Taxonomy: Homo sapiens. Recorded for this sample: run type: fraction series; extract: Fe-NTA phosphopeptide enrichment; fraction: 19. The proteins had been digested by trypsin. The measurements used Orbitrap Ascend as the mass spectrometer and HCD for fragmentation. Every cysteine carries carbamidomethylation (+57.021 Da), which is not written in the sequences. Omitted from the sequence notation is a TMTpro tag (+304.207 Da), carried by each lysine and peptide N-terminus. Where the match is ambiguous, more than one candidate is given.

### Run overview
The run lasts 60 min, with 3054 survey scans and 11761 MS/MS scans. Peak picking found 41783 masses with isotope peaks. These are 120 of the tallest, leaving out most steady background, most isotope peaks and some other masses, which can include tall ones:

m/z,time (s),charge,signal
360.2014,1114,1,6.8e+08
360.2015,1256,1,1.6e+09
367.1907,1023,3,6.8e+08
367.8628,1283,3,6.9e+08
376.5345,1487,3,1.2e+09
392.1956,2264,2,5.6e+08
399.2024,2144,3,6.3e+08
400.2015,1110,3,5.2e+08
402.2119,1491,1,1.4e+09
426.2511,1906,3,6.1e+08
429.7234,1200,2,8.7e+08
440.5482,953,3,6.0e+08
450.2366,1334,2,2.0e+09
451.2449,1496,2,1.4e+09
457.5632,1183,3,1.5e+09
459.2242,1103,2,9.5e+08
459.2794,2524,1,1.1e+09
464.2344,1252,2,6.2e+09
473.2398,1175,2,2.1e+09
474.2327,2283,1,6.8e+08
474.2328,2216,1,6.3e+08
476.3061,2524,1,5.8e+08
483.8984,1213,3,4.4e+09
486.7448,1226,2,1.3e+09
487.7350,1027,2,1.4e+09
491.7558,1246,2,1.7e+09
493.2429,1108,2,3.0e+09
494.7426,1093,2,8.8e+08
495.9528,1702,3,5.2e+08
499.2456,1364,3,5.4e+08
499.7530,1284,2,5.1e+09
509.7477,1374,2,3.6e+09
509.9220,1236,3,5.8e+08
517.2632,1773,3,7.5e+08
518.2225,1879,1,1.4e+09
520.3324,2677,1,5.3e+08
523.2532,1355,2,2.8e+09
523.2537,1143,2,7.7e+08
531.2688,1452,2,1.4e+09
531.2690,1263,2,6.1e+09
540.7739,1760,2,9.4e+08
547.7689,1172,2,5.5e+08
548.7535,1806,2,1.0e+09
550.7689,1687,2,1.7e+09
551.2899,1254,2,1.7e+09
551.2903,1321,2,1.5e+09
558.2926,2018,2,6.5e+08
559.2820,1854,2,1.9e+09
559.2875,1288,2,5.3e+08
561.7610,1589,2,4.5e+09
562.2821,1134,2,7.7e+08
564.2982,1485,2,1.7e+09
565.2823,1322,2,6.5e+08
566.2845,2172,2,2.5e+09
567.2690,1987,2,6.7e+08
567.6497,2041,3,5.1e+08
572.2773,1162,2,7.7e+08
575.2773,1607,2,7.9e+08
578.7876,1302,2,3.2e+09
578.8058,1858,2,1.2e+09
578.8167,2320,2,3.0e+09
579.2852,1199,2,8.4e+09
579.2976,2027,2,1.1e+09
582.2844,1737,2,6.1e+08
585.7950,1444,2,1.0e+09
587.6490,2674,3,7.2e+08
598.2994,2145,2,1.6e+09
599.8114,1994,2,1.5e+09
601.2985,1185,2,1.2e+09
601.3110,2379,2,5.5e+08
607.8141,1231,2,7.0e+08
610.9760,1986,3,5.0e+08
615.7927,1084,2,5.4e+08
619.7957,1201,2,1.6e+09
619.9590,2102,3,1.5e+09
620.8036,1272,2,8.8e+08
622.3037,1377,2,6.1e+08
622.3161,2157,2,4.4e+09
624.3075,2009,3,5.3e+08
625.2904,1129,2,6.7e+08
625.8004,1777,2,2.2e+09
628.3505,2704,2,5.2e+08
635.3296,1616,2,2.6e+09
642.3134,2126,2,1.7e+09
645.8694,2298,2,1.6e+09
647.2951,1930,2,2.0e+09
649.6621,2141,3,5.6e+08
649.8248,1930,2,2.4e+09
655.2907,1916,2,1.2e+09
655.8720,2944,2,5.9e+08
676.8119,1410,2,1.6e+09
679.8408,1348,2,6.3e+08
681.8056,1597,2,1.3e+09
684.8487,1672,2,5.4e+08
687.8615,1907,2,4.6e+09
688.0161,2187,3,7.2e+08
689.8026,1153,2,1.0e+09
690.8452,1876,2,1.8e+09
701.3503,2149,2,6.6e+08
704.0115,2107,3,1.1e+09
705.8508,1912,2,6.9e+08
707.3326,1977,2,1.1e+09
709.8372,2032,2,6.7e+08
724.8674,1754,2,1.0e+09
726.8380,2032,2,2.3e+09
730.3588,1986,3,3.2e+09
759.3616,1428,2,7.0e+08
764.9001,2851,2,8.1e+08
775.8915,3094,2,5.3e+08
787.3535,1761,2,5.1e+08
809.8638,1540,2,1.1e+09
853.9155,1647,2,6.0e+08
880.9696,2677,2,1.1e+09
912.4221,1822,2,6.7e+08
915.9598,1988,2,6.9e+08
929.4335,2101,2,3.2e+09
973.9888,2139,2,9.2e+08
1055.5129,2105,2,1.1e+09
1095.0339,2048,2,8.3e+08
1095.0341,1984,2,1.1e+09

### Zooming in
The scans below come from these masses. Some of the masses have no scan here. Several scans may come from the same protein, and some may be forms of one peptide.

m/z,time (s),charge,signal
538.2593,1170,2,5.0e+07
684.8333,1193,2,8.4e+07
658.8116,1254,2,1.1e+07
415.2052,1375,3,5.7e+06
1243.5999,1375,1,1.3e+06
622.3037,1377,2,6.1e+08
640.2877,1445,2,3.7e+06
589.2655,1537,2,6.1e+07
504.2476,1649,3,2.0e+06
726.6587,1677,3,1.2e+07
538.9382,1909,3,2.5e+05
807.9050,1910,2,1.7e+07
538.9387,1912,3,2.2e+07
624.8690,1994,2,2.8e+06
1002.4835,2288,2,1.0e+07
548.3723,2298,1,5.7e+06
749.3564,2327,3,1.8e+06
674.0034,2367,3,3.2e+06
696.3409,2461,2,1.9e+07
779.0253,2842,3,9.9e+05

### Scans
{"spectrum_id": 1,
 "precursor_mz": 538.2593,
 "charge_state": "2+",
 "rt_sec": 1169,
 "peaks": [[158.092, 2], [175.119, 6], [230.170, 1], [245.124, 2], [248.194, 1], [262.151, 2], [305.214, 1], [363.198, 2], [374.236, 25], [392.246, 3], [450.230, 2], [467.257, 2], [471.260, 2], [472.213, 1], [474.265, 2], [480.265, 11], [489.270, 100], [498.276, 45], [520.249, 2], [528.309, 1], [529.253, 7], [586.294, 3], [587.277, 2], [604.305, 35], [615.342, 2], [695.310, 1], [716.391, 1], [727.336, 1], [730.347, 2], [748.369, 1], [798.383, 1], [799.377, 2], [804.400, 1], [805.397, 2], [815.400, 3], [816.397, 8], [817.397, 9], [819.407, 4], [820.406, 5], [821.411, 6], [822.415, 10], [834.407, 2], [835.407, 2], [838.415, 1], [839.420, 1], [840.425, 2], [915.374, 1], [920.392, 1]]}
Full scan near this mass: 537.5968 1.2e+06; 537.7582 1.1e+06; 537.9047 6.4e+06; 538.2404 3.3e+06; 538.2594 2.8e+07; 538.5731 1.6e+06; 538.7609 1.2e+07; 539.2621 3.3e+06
Marked peaks: 175.119 [y1] | 262.151 [y2] | 363.198 [y3] | 450.230 [y4] | 604.305 [y6] | 472.213 [b1] | 158.092 [y1-NH3] | 245.124 [y2-NH3] | 586.294 [y6-H2O] | 587.277 [y6-NH3] | 528.309 [b3-H3PO4] | 615.342 [b4-H3PO4] | 695.310 [b4-H2O] | 716.391 [b5-H3PO4] | 489.270 [p-H3PO4++] | 529.253 [p-H2O++] | 305.214 [intact tag]
Sequences that fit:
- S[Phospho]PGSTSR (99%)
Source protein: Cyclin-dependent kinase 12 (CDK12, Q9NYV4)

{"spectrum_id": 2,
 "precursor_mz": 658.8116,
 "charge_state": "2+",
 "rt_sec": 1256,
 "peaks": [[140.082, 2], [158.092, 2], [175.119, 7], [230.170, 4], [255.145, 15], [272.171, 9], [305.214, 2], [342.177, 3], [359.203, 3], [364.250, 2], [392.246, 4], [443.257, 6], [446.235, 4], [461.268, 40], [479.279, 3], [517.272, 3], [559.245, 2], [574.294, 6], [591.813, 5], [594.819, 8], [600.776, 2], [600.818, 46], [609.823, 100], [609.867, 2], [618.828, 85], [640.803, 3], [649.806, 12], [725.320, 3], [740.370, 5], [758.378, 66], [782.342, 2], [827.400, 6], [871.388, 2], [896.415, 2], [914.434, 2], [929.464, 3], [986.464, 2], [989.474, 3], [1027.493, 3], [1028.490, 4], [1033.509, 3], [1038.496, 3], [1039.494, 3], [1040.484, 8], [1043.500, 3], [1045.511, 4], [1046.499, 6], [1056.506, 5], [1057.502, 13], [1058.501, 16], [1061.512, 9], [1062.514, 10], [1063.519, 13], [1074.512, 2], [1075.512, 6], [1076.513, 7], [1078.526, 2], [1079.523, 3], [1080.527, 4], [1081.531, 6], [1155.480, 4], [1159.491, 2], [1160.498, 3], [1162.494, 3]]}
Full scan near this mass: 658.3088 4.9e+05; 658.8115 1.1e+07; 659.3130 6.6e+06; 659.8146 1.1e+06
Marked peaks: 175.119 [y1] | 272.171 [y2] | 359.203 [y3] | 446.235 [y4] | 517.272 [y5] | 574.294 [y6] | 758.378 [y8] | 392.246 [b1] | 559.245 [b2] | 871.388 [b6] | 158.092 [y1-NH3] | 255.145 [y2-NH3] | 342.177 [y3-NH3] | 740.370 [y8-H2O] | 827.400 [y9-H3PO4] | 461.268 [b2-H3PO4] | 725.320 [b4-H2O] | 782.342 [b5-H2O] | 364.250 [a1] | 609.823 [p-H3PO4++] | 649.806 [p-H2O++] | 305.214 [intact tag]
Sequences that fit:
- SS[Phospho]PSGASSPR (99%)
Source protein: E3 ubiquitin-protein ligase MYCBP2 (MYCBP2, O75592)

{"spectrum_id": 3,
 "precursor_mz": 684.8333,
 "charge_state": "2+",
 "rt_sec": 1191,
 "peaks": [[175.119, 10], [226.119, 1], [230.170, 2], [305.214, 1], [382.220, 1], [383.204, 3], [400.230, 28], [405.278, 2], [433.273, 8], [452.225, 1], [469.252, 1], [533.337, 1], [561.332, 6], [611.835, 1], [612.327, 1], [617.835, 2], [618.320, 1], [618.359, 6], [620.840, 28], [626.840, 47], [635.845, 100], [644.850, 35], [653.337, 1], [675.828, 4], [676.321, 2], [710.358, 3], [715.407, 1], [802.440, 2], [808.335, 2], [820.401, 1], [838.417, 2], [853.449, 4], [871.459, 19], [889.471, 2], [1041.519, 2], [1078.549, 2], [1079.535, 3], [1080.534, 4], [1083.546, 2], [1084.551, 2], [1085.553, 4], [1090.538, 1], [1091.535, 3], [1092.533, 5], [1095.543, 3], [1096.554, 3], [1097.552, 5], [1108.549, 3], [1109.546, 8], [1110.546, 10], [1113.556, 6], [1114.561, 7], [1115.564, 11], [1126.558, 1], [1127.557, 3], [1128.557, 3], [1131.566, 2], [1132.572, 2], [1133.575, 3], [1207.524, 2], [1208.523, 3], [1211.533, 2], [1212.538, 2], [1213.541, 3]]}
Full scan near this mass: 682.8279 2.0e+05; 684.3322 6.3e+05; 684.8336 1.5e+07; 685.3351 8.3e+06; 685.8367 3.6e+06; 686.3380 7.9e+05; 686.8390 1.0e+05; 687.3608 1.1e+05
Marked peaks: 175.119 [y1] | 400.230 [y3] | 808.335 [y7] | 433.273 [b1] | 561.332 [b2] | 618.359 [b3] | 715.407 [b4] | 802.440 [b5] | 382.220 [y3-H2O] | 383.204 [y3-NH3] | 469.252 [y4-H3PO4] | 653.337 [y6-H3PO4] | 710.358 [y7-H3PO4] | 838.417 [y8-H3PO4] | 871.459 [b6-H3PO4] | 405.278 [a1] | 533.337 [a2] | 635.845 [p-H3PO4++] | 675.828 [p-H2O++] | 676.321 [p-NH3++] | 226.119 [PQ internal] | 305.214 [intact tag]
Sequences that fit:
- QQGPSS[Phospho]PQR (99%)
Source protein: Mitogen-activated protein kinase-binding protein 1 (MAPKBP1, O60336)

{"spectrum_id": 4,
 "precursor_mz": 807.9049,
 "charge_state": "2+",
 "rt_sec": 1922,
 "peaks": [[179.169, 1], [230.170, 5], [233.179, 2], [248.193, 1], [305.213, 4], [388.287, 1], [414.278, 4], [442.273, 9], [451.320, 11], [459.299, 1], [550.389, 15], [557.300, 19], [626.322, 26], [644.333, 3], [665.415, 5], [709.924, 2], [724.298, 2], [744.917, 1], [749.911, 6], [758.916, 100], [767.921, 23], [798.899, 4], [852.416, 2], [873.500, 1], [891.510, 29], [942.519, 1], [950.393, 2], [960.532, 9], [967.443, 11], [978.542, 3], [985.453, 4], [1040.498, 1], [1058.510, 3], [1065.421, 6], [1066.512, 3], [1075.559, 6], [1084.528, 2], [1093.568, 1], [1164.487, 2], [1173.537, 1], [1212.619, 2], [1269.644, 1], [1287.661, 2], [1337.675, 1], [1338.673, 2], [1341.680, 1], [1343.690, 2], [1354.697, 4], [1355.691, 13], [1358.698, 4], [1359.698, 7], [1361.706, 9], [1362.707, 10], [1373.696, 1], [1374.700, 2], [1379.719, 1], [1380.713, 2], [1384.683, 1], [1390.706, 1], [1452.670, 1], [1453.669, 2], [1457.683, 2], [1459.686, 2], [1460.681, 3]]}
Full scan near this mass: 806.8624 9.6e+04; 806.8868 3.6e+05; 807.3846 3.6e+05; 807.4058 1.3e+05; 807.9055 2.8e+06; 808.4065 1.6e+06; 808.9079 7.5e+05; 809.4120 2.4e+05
Marked peaks: 451.320 [y1] | 550.389 [y2] | 665.415 [y3] | 891.510 [y5] | 1058.510 [y6] | 1173.537 [y7] | 442.273 [b1] | 557.300 [b2] | 724.298 [b3] | 950.393 [b5] | 1065.421 [b6] | 1164.487 [b7] | 873.500 [y5-H2O] | 960.532 [y6-H3PO4] | 1040.498 [y6-H2O] | 1075.559 [y7-H3PO4] | 626.322 [b3-H3PO4] | 852.416 [b5-H3PO4] | 967.443 [b6-H3PO4] | 1066.512 [b7-H3PO4] | 414.278 [a1] | 758.916 [p-H3PO4++] | 798.899 [p-H2O++] | 305.213 [intact tag]
Sequences that fit:
- HDS[Phospho]PEDVK (99%)
Source protein: Stress-induced-phosphoprotein 1 (STIP1, P31948)

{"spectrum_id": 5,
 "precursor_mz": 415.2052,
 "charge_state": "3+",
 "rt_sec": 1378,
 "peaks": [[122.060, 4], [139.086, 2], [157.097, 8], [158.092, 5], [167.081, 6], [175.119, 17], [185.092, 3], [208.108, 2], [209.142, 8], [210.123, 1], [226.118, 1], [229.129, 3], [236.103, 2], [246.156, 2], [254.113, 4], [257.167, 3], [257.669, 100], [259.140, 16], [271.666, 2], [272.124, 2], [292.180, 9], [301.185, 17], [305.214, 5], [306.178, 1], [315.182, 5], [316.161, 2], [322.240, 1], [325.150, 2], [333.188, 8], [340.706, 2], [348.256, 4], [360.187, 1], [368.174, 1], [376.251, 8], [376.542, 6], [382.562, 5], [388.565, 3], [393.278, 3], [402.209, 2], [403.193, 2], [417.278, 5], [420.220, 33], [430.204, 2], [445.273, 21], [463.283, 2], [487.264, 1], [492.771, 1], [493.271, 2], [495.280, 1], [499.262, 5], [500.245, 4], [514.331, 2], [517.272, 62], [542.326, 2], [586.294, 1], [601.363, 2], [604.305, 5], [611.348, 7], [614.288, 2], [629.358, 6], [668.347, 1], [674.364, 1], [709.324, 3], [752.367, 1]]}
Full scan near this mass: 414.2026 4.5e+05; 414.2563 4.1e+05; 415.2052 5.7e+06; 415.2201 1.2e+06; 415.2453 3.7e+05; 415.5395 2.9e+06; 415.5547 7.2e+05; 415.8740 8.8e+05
Marked peaks: 175.119 [y1] | 246.156 [y2] | 333.188 [y3] | 420.220 [y4] | 517.272 [y5] | 259.140 [y5++] | 604.305 [y6] | 376.251 [b1] | 158.092 [y1-NH3] | 229.129 [y2-NH3] | 316.161 [y3-NH3] | 402.209 [y4-H2O] | 403.193 [y4-NH3] | 499.262 [y5-H2O] | 500.245 [y5-NH3] | 586.294 [y6-H2O] | 445.273 [b2-H3PO4] | 542.326 [b3-H3PO4] | 629.358 [b4-H3PO4] | 709.324 [b4-H2O] | 348.256 [a1] | 157.097 [PS-CO internal] | 167.081 [PS-H2O internal] | 185.092 [PS internal] | 254.113 [SPS-H2O internal] | 272.124 [SPS internal] | 305.214 [intact tag]
Sequences that fit:
- AS[Phospho]PSPSSAR (98%)
Source protein: Coiled-coil domain-containing protein 177 (CCDC177, Q9NQR7)

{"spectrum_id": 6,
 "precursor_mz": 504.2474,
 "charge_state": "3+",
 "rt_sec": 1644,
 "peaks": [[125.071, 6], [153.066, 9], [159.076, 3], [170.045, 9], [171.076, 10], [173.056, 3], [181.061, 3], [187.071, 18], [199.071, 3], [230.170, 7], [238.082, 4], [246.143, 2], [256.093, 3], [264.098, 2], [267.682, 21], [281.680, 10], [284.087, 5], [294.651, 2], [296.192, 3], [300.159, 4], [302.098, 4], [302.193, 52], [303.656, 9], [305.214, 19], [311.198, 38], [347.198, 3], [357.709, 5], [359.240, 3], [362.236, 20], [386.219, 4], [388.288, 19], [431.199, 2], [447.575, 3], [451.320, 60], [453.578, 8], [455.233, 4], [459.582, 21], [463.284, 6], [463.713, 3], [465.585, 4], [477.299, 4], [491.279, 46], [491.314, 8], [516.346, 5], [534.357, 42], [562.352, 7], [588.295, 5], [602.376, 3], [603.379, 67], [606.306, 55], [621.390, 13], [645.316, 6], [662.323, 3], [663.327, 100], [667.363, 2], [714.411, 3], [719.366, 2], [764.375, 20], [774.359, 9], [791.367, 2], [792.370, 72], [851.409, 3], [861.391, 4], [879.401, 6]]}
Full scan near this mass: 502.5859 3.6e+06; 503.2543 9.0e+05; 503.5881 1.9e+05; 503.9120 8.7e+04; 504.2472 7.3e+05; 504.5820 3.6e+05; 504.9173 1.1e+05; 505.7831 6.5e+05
Marked peaks: 451.320 [y1] | 719.366 [y3] | 362.236 [b1] | 491.279 [b2] | 606.306 [b3] | 663.327 [b4] | 792.370 [b5] | 879.401 [b6] | 534.357 [y2-H3PO4] | 267.682 [y2-H3PO4++] | 621.390 [y3-H3PO4] | 311.198 [y3-H3PO4++] | 588.295 [b3-H2O] | 645.316 [b4-H2O] | 774.359 [b5-H2O] | 861.391 [b6-H2O] | 463.284 [a2] | 764.375 [a5] | 851.409 [a6] | 159.076 [GE-CO internal] | 173.056 [DG internal] | 187.071 [GE internal] | 284.087 [EDG-H2O internal] | 302.098 [EDG internal] | 305.214 [intact tag]
Sequences that fit:
- GEDGEST[Phospho]K (99%)
Source protein: E3 ubiquitin-protein ligase MYCBP2 (MYCBP2, O75592)

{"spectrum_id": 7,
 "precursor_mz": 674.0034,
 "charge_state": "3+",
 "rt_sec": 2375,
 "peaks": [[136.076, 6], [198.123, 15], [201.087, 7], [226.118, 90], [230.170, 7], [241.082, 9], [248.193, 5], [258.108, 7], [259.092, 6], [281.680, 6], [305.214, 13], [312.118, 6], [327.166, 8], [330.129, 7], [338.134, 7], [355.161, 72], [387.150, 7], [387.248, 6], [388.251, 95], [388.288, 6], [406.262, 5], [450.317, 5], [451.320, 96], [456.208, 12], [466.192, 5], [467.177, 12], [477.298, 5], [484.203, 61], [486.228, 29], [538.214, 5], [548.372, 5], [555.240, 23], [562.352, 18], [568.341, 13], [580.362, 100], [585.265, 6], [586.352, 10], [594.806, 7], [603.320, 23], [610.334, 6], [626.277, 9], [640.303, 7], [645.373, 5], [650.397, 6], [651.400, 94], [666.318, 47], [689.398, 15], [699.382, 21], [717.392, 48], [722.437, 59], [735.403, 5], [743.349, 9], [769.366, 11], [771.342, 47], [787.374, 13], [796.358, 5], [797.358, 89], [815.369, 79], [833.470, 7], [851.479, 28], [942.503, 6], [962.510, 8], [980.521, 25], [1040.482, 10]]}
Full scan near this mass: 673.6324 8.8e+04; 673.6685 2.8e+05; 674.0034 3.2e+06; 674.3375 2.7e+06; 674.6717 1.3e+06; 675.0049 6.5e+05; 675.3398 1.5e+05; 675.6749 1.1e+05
Marked peaks: 451.320 [y1] | 580.362 [y2] | 651.400 [y3] | 722.437 [y4] | 851.479 [y5] | 980.521 [y6] | 603.320 [y8++] | 486.228 [b1] | 815.369 [b4] | 1040.482 [b6] | 562.352 [y2-H2O] | 281.680 [y2-H2O++] | 833.470 [y5-H2O] | 962.510 [y6-H2O] | 594.806 [y8-NH3++] | 586.352 [b3-H3PO4] | 666.318 [b3-H2O] | 717.392 [b4-H3PO4] | 797.358 [b4-H2O] | 942.503 [b6-H3PO4] | 787.374 [a4] | 198.123 [PQ-CO internal] | 201.087 [EA internal] | 226.118 [PQ internal] | 241.082 [EE-H2O internal] | 258.108 [QE internal] | 259.092 [EE internal] | 312.118 [EEA-H2O internal] | 330.129 [EEA internal] | 355.161 [PQE internal] | 387.150 [QEE internal] | 484.203 [PQEE internal] | 555.240 [PQEEA internal] | 626.277 [PQEEAA internal] | 305.214 [intact tag]
Sequences that fit:
- T[Phospho]PTMPQEEAAEK (99%)
Source protein: a variant or close relative of Cyclin-dependent kinase 12 (CDK12, Q9NYV4)

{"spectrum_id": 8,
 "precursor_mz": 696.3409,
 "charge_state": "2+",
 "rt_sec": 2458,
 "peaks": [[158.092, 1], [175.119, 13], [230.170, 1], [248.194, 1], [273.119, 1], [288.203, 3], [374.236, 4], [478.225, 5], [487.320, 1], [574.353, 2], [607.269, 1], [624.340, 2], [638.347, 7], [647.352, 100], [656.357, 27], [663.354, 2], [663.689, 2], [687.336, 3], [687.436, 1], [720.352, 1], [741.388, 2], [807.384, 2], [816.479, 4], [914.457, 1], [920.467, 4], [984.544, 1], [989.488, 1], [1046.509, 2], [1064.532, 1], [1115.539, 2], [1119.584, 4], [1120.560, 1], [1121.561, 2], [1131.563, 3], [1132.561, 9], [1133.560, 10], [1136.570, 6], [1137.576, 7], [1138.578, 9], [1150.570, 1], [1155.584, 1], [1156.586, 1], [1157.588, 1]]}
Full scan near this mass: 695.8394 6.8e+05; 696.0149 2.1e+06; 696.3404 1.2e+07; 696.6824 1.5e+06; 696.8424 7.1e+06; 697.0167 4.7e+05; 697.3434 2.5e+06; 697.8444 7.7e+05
Marked peaks: 175.119 [y1] | 478.225 [y4] | 607.269 [y5] | 720.352 [y6] | 807.384 [y7] | 920.467 [y8] | 914.457 [b5] | 158.092 [y1-NH3] | 273.119 [y2-NH3] | 487.320 [b2-H3PO4] | 574.353 [b3-H3PO4] | 687.436 [b4-H3PO4] | 816.479 [b5-H3PO4] | 1119.584 [b8-H3PO4] | 647.352 [p-H3PO4++] | 687.336 [p-H2O++]
Sequences that fit:
- S[Phospho]LSLESTDR (99%)
Source protein: Isoform 2 of Serine/threonine-protein kinase MRCK alpha (CDC42BPA, Q5VT25-2) (or a close relative)

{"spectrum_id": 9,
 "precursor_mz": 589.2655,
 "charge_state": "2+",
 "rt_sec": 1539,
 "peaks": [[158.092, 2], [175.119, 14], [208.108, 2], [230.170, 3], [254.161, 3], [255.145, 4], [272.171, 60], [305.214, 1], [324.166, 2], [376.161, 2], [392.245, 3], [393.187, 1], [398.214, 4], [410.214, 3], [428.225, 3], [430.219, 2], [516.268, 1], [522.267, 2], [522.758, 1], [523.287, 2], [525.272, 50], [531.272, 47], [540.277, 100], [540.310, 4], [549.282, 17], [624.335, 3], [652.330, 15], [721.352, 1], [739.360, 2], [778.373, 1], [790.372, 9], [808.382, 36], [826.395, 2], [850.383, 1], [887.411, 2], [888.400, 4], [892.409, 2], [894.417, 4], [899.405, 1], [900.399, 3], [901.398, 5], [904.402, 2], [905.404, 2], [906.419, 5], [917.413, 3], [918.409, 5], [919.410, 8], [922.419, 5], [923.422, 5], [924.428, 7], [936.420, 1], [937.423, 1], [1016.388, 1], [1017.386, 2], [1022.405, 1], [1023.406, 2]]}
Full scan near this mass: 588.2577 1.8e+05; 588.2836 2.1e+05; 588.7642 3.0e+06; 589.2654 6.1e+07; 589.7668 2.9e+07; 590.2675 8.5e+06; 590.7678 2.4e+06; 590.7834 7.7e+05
Marked peaks: 175.119 [y1] | 272.171 [y2] | 392.245 [b1] | 523.287 [b2] | 652.330 [b3] | 739.360 [b4] | 158.092 [y1-NH3] | 254.161 [y2-H2O] | 255.145 [y2-NH3] | 428.225 [y4-H3PO4] | 721.352 [b4-H2O] | 808.382 [b5-H3PO4] | 624.335 [a3] | 540.277 [p-H3PO4++] | 305.214 [intact tag]
Sequences that fit:
- SMESS[Phospho]PR (99%)
Source protein: Lysine-rich nucleolar protein 1 (KNOP1, Q1ED39)

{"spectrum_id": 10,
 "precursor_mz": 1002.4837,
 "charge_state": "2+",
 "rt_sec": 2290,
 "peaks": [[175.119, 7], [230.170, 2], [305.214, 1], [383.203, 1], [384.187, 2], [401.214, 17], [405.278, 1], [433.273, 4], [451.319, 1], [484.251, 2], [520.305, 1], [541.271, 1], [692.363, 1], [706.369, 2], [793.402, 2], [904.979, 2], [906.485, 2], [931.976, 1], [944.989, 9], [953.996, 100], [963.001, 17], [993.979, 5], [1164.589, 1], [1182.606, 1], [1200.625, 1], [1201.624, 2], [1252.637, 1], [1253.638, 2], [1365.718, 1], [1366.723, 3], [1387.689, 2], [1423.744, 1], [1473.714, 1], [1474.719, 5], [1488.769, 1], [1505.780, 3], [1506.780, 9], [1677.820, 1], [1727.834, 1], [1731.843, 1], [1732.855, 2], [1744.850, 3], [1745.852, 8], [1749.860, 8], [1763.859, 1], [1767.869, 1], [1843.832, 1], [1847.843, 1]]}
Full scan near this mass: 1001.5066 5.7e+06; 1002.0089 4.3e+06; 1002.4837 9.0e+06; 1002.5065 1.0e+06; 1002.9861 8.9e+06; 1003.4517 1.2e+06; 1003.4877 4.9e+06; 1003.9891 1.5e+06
Marked peaks: 175.119 [y1] | 401.214 [y3] | 433.273 [b1] | 520.305 [b2] | 706.369 [b4] | 793.402 [b5] | 906.485 [b6] | 1252.637 [b10] | 1365.718 [b11] | 383.203 [y3-H2O] | 384.187 [y3-NH3] | 484.251 [y4-H3PO4] | 541.271 [y5-H3PO4] | 1200.625 [y12-H3PO4] | 1473.714 [y15-H3PO4] | 1505.780 [b13-H3PO4] | 405.278 [a1] | 993.979 [p-NH3++] | 305.214 [intact tag] | 1253.638 [b10 isotope]
Sequences that fit:
- QSGESLSSTALGT[Phospho]PER (99%)
Source protein: Transcription factor SOX-5 (SOX5, P35711)

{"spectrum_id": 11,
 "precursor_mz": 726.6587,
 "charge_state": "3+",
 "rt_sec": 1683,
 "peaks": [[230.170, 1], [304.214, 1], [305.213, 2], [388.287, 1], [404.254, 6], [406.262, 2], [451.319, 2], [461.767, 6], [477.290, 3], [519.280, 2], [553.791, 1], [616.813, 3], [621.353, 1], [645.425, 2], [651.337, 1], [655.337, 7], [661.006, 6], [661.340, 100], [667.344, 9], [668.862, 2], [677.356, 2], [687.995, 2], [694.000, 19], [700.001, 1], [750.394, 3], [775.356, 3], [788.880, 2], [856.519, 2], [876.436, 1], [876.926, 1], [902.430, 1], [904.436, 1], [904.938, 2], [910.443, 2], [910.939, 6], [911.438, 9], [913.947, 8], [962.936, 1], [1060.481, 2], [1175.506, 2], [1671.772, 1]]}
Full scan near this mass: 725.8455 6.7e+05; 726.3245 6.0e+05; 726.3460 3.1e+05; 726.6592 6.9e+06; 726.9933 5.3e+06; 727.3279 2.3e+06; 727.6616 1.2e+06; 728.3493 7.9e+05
Marked peaks: 451.319 [y1] | 304.214 [y2++] | 404.254 [y4++] | 461.767 [y5++] | 519.280 [y6++] | 406.262 [b1] | 621.353 [b3] | 750.394 [b4] | 553.791 [y7-H3PO4++] | 876.436 [b6-H3PO4] | 694.000 [p-H3PO4+++] | 305.213 [intact tag]
Sequences that fit:
- TSQEGS[Phospho]S[Phospho]DDAERK (99%)
Source protein: Transcriptional regulator ATRX (ATRX, P46100)

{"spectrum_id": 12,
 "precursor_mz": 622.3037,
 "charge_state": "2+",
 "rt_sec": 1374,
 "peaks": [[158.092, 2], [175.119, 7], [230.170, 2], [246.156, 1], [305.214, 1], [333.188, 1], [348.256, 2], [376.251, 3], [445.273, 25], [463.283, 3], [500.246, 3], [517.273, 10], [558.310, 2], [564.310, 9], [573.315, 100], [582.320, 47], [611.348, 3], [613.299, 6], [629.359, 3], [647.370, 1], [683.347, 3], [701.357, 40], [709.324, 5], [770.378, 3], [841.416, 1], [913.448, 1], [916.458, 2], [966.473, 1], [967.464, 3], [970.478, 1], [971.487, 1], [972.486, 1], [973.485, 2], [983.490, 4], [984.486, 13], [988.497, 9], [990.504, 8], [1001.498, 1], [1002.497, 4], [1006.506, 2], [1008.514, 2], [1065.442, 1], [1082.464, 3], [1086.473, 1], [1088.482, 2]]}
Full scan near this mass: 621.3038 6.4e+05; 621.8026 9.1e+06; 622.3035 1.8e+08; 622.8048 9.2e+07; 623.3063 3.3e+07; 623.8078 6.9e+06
The same neutral mass as scan 5, in a different charge state and at about the same time. Recurring here: scan 5's b1, y1, y2, y3 and y5.
Marked peaks: 175.119 [y1] | 246.156 [y2] | 333.188 [y3] | 517.273 [y5] | 701.357 [y7] | 376.251 [b1] | 158.092 [y1-NH3] | 500.246 [y5-NH3] | 683.347 [y7-H2O] | 770.378 [y8-H3PO4] | 445.273 [b2-H3PO4] | 629.359 [b4-H3PO4] | 709.324 [b4-H2O] | 348.256 [a1] | 573.315 [p-H3PO4++] | 613.299 [p-H2O++] | 305.214 [intact tag]
Sequences that fit:
- AS[Phospho]PSPSSAR (98%)
Source protein: Coiled-coil domain-containing protein 177 (CCDC177, Q9NQR7)

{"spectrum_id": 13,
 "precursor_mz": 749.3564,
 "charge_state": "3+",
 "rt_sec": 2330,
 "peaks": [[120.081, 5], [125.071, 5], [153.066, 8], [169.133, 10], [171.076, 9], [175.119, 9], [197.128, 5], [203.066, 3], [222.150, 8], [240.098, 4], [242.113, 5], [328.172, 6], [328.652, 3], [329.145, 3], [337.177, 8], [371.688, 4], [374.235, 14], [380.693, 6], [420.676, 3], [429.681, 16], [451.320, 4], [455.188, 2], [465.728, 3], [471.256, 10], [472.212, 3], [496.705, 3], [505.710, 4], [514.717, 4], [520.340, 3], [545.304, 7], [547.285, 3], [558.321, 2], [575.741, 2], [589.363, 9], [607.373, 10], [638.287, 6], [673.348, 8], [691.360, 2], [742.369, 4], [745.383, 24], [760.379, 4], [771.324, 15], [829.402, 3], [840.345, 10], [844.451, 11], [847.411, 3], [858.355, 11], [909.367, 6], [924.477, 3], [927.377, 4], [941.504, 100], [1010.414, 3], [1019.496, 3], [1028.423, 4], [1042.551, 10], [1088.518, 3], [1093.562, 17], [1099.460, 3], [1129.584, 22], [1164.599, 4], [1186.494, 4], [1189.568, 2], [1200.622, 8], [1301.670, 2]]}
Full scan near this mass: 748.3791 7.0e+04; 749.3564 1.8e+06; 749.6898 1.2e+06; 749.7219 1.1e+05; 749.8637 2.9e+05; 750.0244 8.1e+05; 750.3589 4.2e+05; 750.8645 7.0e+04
Marked peaks: 175.119 [y1] | 545.304 [y4] | 745.383 [y6] | 844.451 [y7] | 941.504 [y8] | 471.256 [y8++] | 1042.551 [y9] | 1129.584 [y10] | 1200.622 [y11] | 1301.670 [y12] | 472.212 [b1] | 771.324 [b4] | 858.355 [b5] | 924.477 [y8-NH3] | 558.321 [b3-H3PO4] | 638.287 [b3-H2O] | 673.348 [b4-H3PO4] | 760.379 [b5-H3PO4] | 840.345 [b5-H2O] | 847.411 [b6-H3PO4] | 927.377 [b6-H2O] | 1028.423 [b7-H2O] | 1019.496 [b8-H3PO4] | 1099.460 [b8-H2O] | 1186.494 [b9-H2O] | 169.133 [PV-CO internal] | 197.128 [PV internal] | 203.066 [SD internal] | 329.145 [AEQ internal]
Sequences that fit:
- S[Phospho]PSDSSTASTPVAEQIER (99%)
Source protein: Drebrin (DBN1, Q16643)

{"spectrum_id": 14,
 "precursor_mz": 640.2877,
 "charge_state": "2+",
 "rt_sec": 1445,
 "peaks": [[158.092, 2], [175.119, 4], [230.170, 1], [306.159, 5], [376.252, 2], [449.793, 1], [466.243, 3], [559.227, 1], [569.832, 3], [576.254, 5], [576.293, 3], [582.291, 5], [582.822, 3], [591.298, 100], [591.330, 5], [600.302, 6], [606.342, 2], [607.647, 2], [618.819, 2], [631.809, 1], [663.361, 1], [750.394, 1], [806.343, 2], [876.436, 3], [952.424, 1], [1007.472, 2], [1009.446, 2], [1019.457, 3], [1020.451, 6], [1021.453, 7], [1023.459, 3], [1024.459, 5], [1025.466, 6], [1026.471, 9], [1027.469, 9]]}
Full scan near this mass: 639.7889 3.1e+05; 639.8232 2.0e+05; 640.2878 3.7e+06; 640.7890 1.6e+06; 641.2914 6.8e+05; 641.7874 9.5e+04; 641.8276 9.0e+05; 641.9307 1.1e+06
Marked peaks: 175.119 [y1] | 306.159 [y2] | 376.252 [b1] | 606.342 [b3] | 663.361 [b4] | 750.394 [b5] | 158.092 [y1-NH3] | 576.254 [y6-H3PO4] | 806.343 [y8-H3PO4] | 876.436 [b7-H3PO4] | 1007.472 [b8-H3PO4] | 591.298 [p-H3PO4++]
Sequences that fit:
- ATEGSGS[Phospho]MR (95%)
Source protein: E3 UFM1-protein ligase 1 (UFL1, O94874)

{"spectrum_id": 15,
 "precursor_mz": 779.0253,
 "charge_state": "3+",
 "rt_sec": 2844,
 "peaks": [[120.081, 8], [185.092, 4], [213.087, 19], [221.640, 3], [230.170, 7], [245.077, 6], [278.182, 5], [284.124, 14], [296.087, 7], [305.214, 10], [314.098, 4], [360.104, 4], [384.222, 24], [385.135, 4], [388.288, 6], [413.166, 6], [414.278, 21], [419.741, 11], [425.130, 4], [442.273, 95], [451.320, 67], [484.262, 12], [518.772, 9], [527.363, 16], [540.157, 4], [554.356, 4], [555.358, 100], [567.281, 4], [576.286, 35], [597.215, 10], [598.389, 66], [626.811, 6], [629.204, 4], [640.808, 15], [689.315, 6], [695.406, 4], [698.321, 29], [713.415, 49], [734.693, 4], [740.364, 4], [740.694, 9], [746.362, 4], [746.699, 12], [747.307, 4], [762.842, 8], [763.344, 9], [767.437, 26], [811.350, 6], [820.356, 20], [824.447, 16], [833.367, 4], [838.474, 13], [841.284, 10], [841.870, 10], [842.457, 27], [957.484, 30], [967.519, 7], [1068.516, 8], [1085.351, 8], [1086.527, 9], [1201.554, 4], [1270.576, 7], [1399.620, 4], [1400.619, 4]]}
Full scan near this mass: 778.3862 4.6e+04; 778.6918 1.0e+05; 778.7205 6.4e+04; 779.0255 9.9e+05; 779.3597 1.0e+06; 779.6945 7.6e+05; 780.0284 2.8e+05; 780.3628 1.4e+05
Marked peaks: 451.320 [y1] | 598.389 [y2] | 713.415 [y3] | 842.457 [y4] | 957.484 [y5] | 1086.527 [y6] | 1201.554 [y7] | 442.273 [b1] | 221.640 [b1++] | 555.358 [b2] | 278.182 [b2++] | 767.437 [b4] | 384.222 [b4++] | 838.474 [b5] | 419.741 [b5++] | 967.519 [b6] | 484.262 [b6++] | 747.307 [b10++] | 695.406 [y3-H2O] | 824.447 [y4-H2O] | 1068.516 [y6-H2O] | 1270.576 [y8-H3PO4] | 1399.620 [y9-H3PO4] | 841.870 [y12-H3PO4++] | 518.772 [b7-H3PO4++] | 576.286 [b8-H3PO4++] | 640.808 [b9-H3PO4++] | 698.321 [b10-H3PO4++] | 762.842 [b11-H3PO4++] | 820.356 [b12-H3PO4++] | 414.278 [a1] | 527.363 [a2] | 746.362 [p-H3PO4+++] | 185.092 [PD-CO internal] | 213.087 [PD internal] | 245.077 [DE internal] | 284.124 [PDA internal] | 360.104 [DED internal] | 413.166 [PDAE internal] | 120.081 [immonium F] | 305.214 [intact tag] | 763.344 [b11-H3PO4++ isotope] | 1400.619 [y9-H3PO4 isotope]
Sequences that fit:
- HLPDAES[Phospho]DEDEDFK (99%)
Source protein: Septin-2 (SEPTIN2, Q15019)

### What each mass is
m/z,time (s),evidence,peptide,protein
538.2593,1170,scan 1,S[Phospho]PGSTSR,CDK12
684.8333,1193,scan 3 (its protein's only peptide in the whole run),QQGPSS[Phospho]PQR,MAPKBP1 (rests on one peptide)
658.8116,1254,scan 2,SS[Phospho]PSGASSPR,MYCBP2
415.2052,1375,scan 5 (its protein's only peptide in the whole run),AS[Phospho]PSPSSAR,CCDC177 (rests on one peptide)
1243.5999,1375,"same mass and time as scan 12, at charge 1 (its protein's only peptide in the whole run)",AS[Phospho]PSPSSAR,CCDC177 (rests on one peptide)
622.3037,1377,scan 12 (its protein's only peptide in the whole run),AS[Phospho]PSPSSAR,CCDC177 (rests on one peptide)
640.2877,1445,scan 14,ATEGSGS[Phospho]MR,UFL1
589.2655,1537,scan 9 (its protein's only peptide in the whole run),SMESS[Phospho]PR,KNOP1 (rests on one peptide)
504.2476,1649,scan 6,GEDGEST[Phospho]K,MYCBP2
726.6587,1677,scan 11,TSQEGS[Phospho]S[Phospho]DDAERK,ATRX
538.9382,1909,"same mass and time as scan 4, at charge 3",HDS[Phospho]PEDVK,STIP1
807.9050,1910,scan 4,HDS[Phospho]PEDVK,STIP1
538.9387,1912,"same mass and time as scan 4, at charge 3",HDS[Phospho]PEDVK,STIP1
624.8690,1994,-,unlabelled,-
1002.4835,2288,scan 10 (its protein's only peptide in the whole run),QSGESLSSTALGT[Phospho]PER,SOX5 (rests on one peptide)
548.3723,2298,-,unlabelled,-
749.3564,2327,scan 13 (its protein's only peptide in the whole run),S[Phospho]PSDSSTASTPVAEQIER,DBN1 (rests on one peptide)
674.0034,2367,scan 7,T[Phospho]PTMPQEEAAEK,a variant or close relative of CDK12
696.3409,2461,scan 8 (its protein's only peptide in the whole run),S[Phospho]LSLESTDR,CDC42BPA (or a close relative) (rests on one peptide)
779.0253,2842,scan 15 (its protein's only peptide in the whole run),HLPDAES[Phospho]DEDEDFK,SEPTIN2 (rests on one peptide)

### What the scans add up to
- Scans 1 and 7: 2 peptides of Cyclin-dependent kinase 12 (CDK12, Q9NYV4) or of its close relatives.
- Scans 2 and 6: 2 peptides of E3 ubiquitin-protein ligase MYCBP2 (MYCBP2, O75592). These scans cover residues 612-619 and 2832-2841 of its 4678 residues.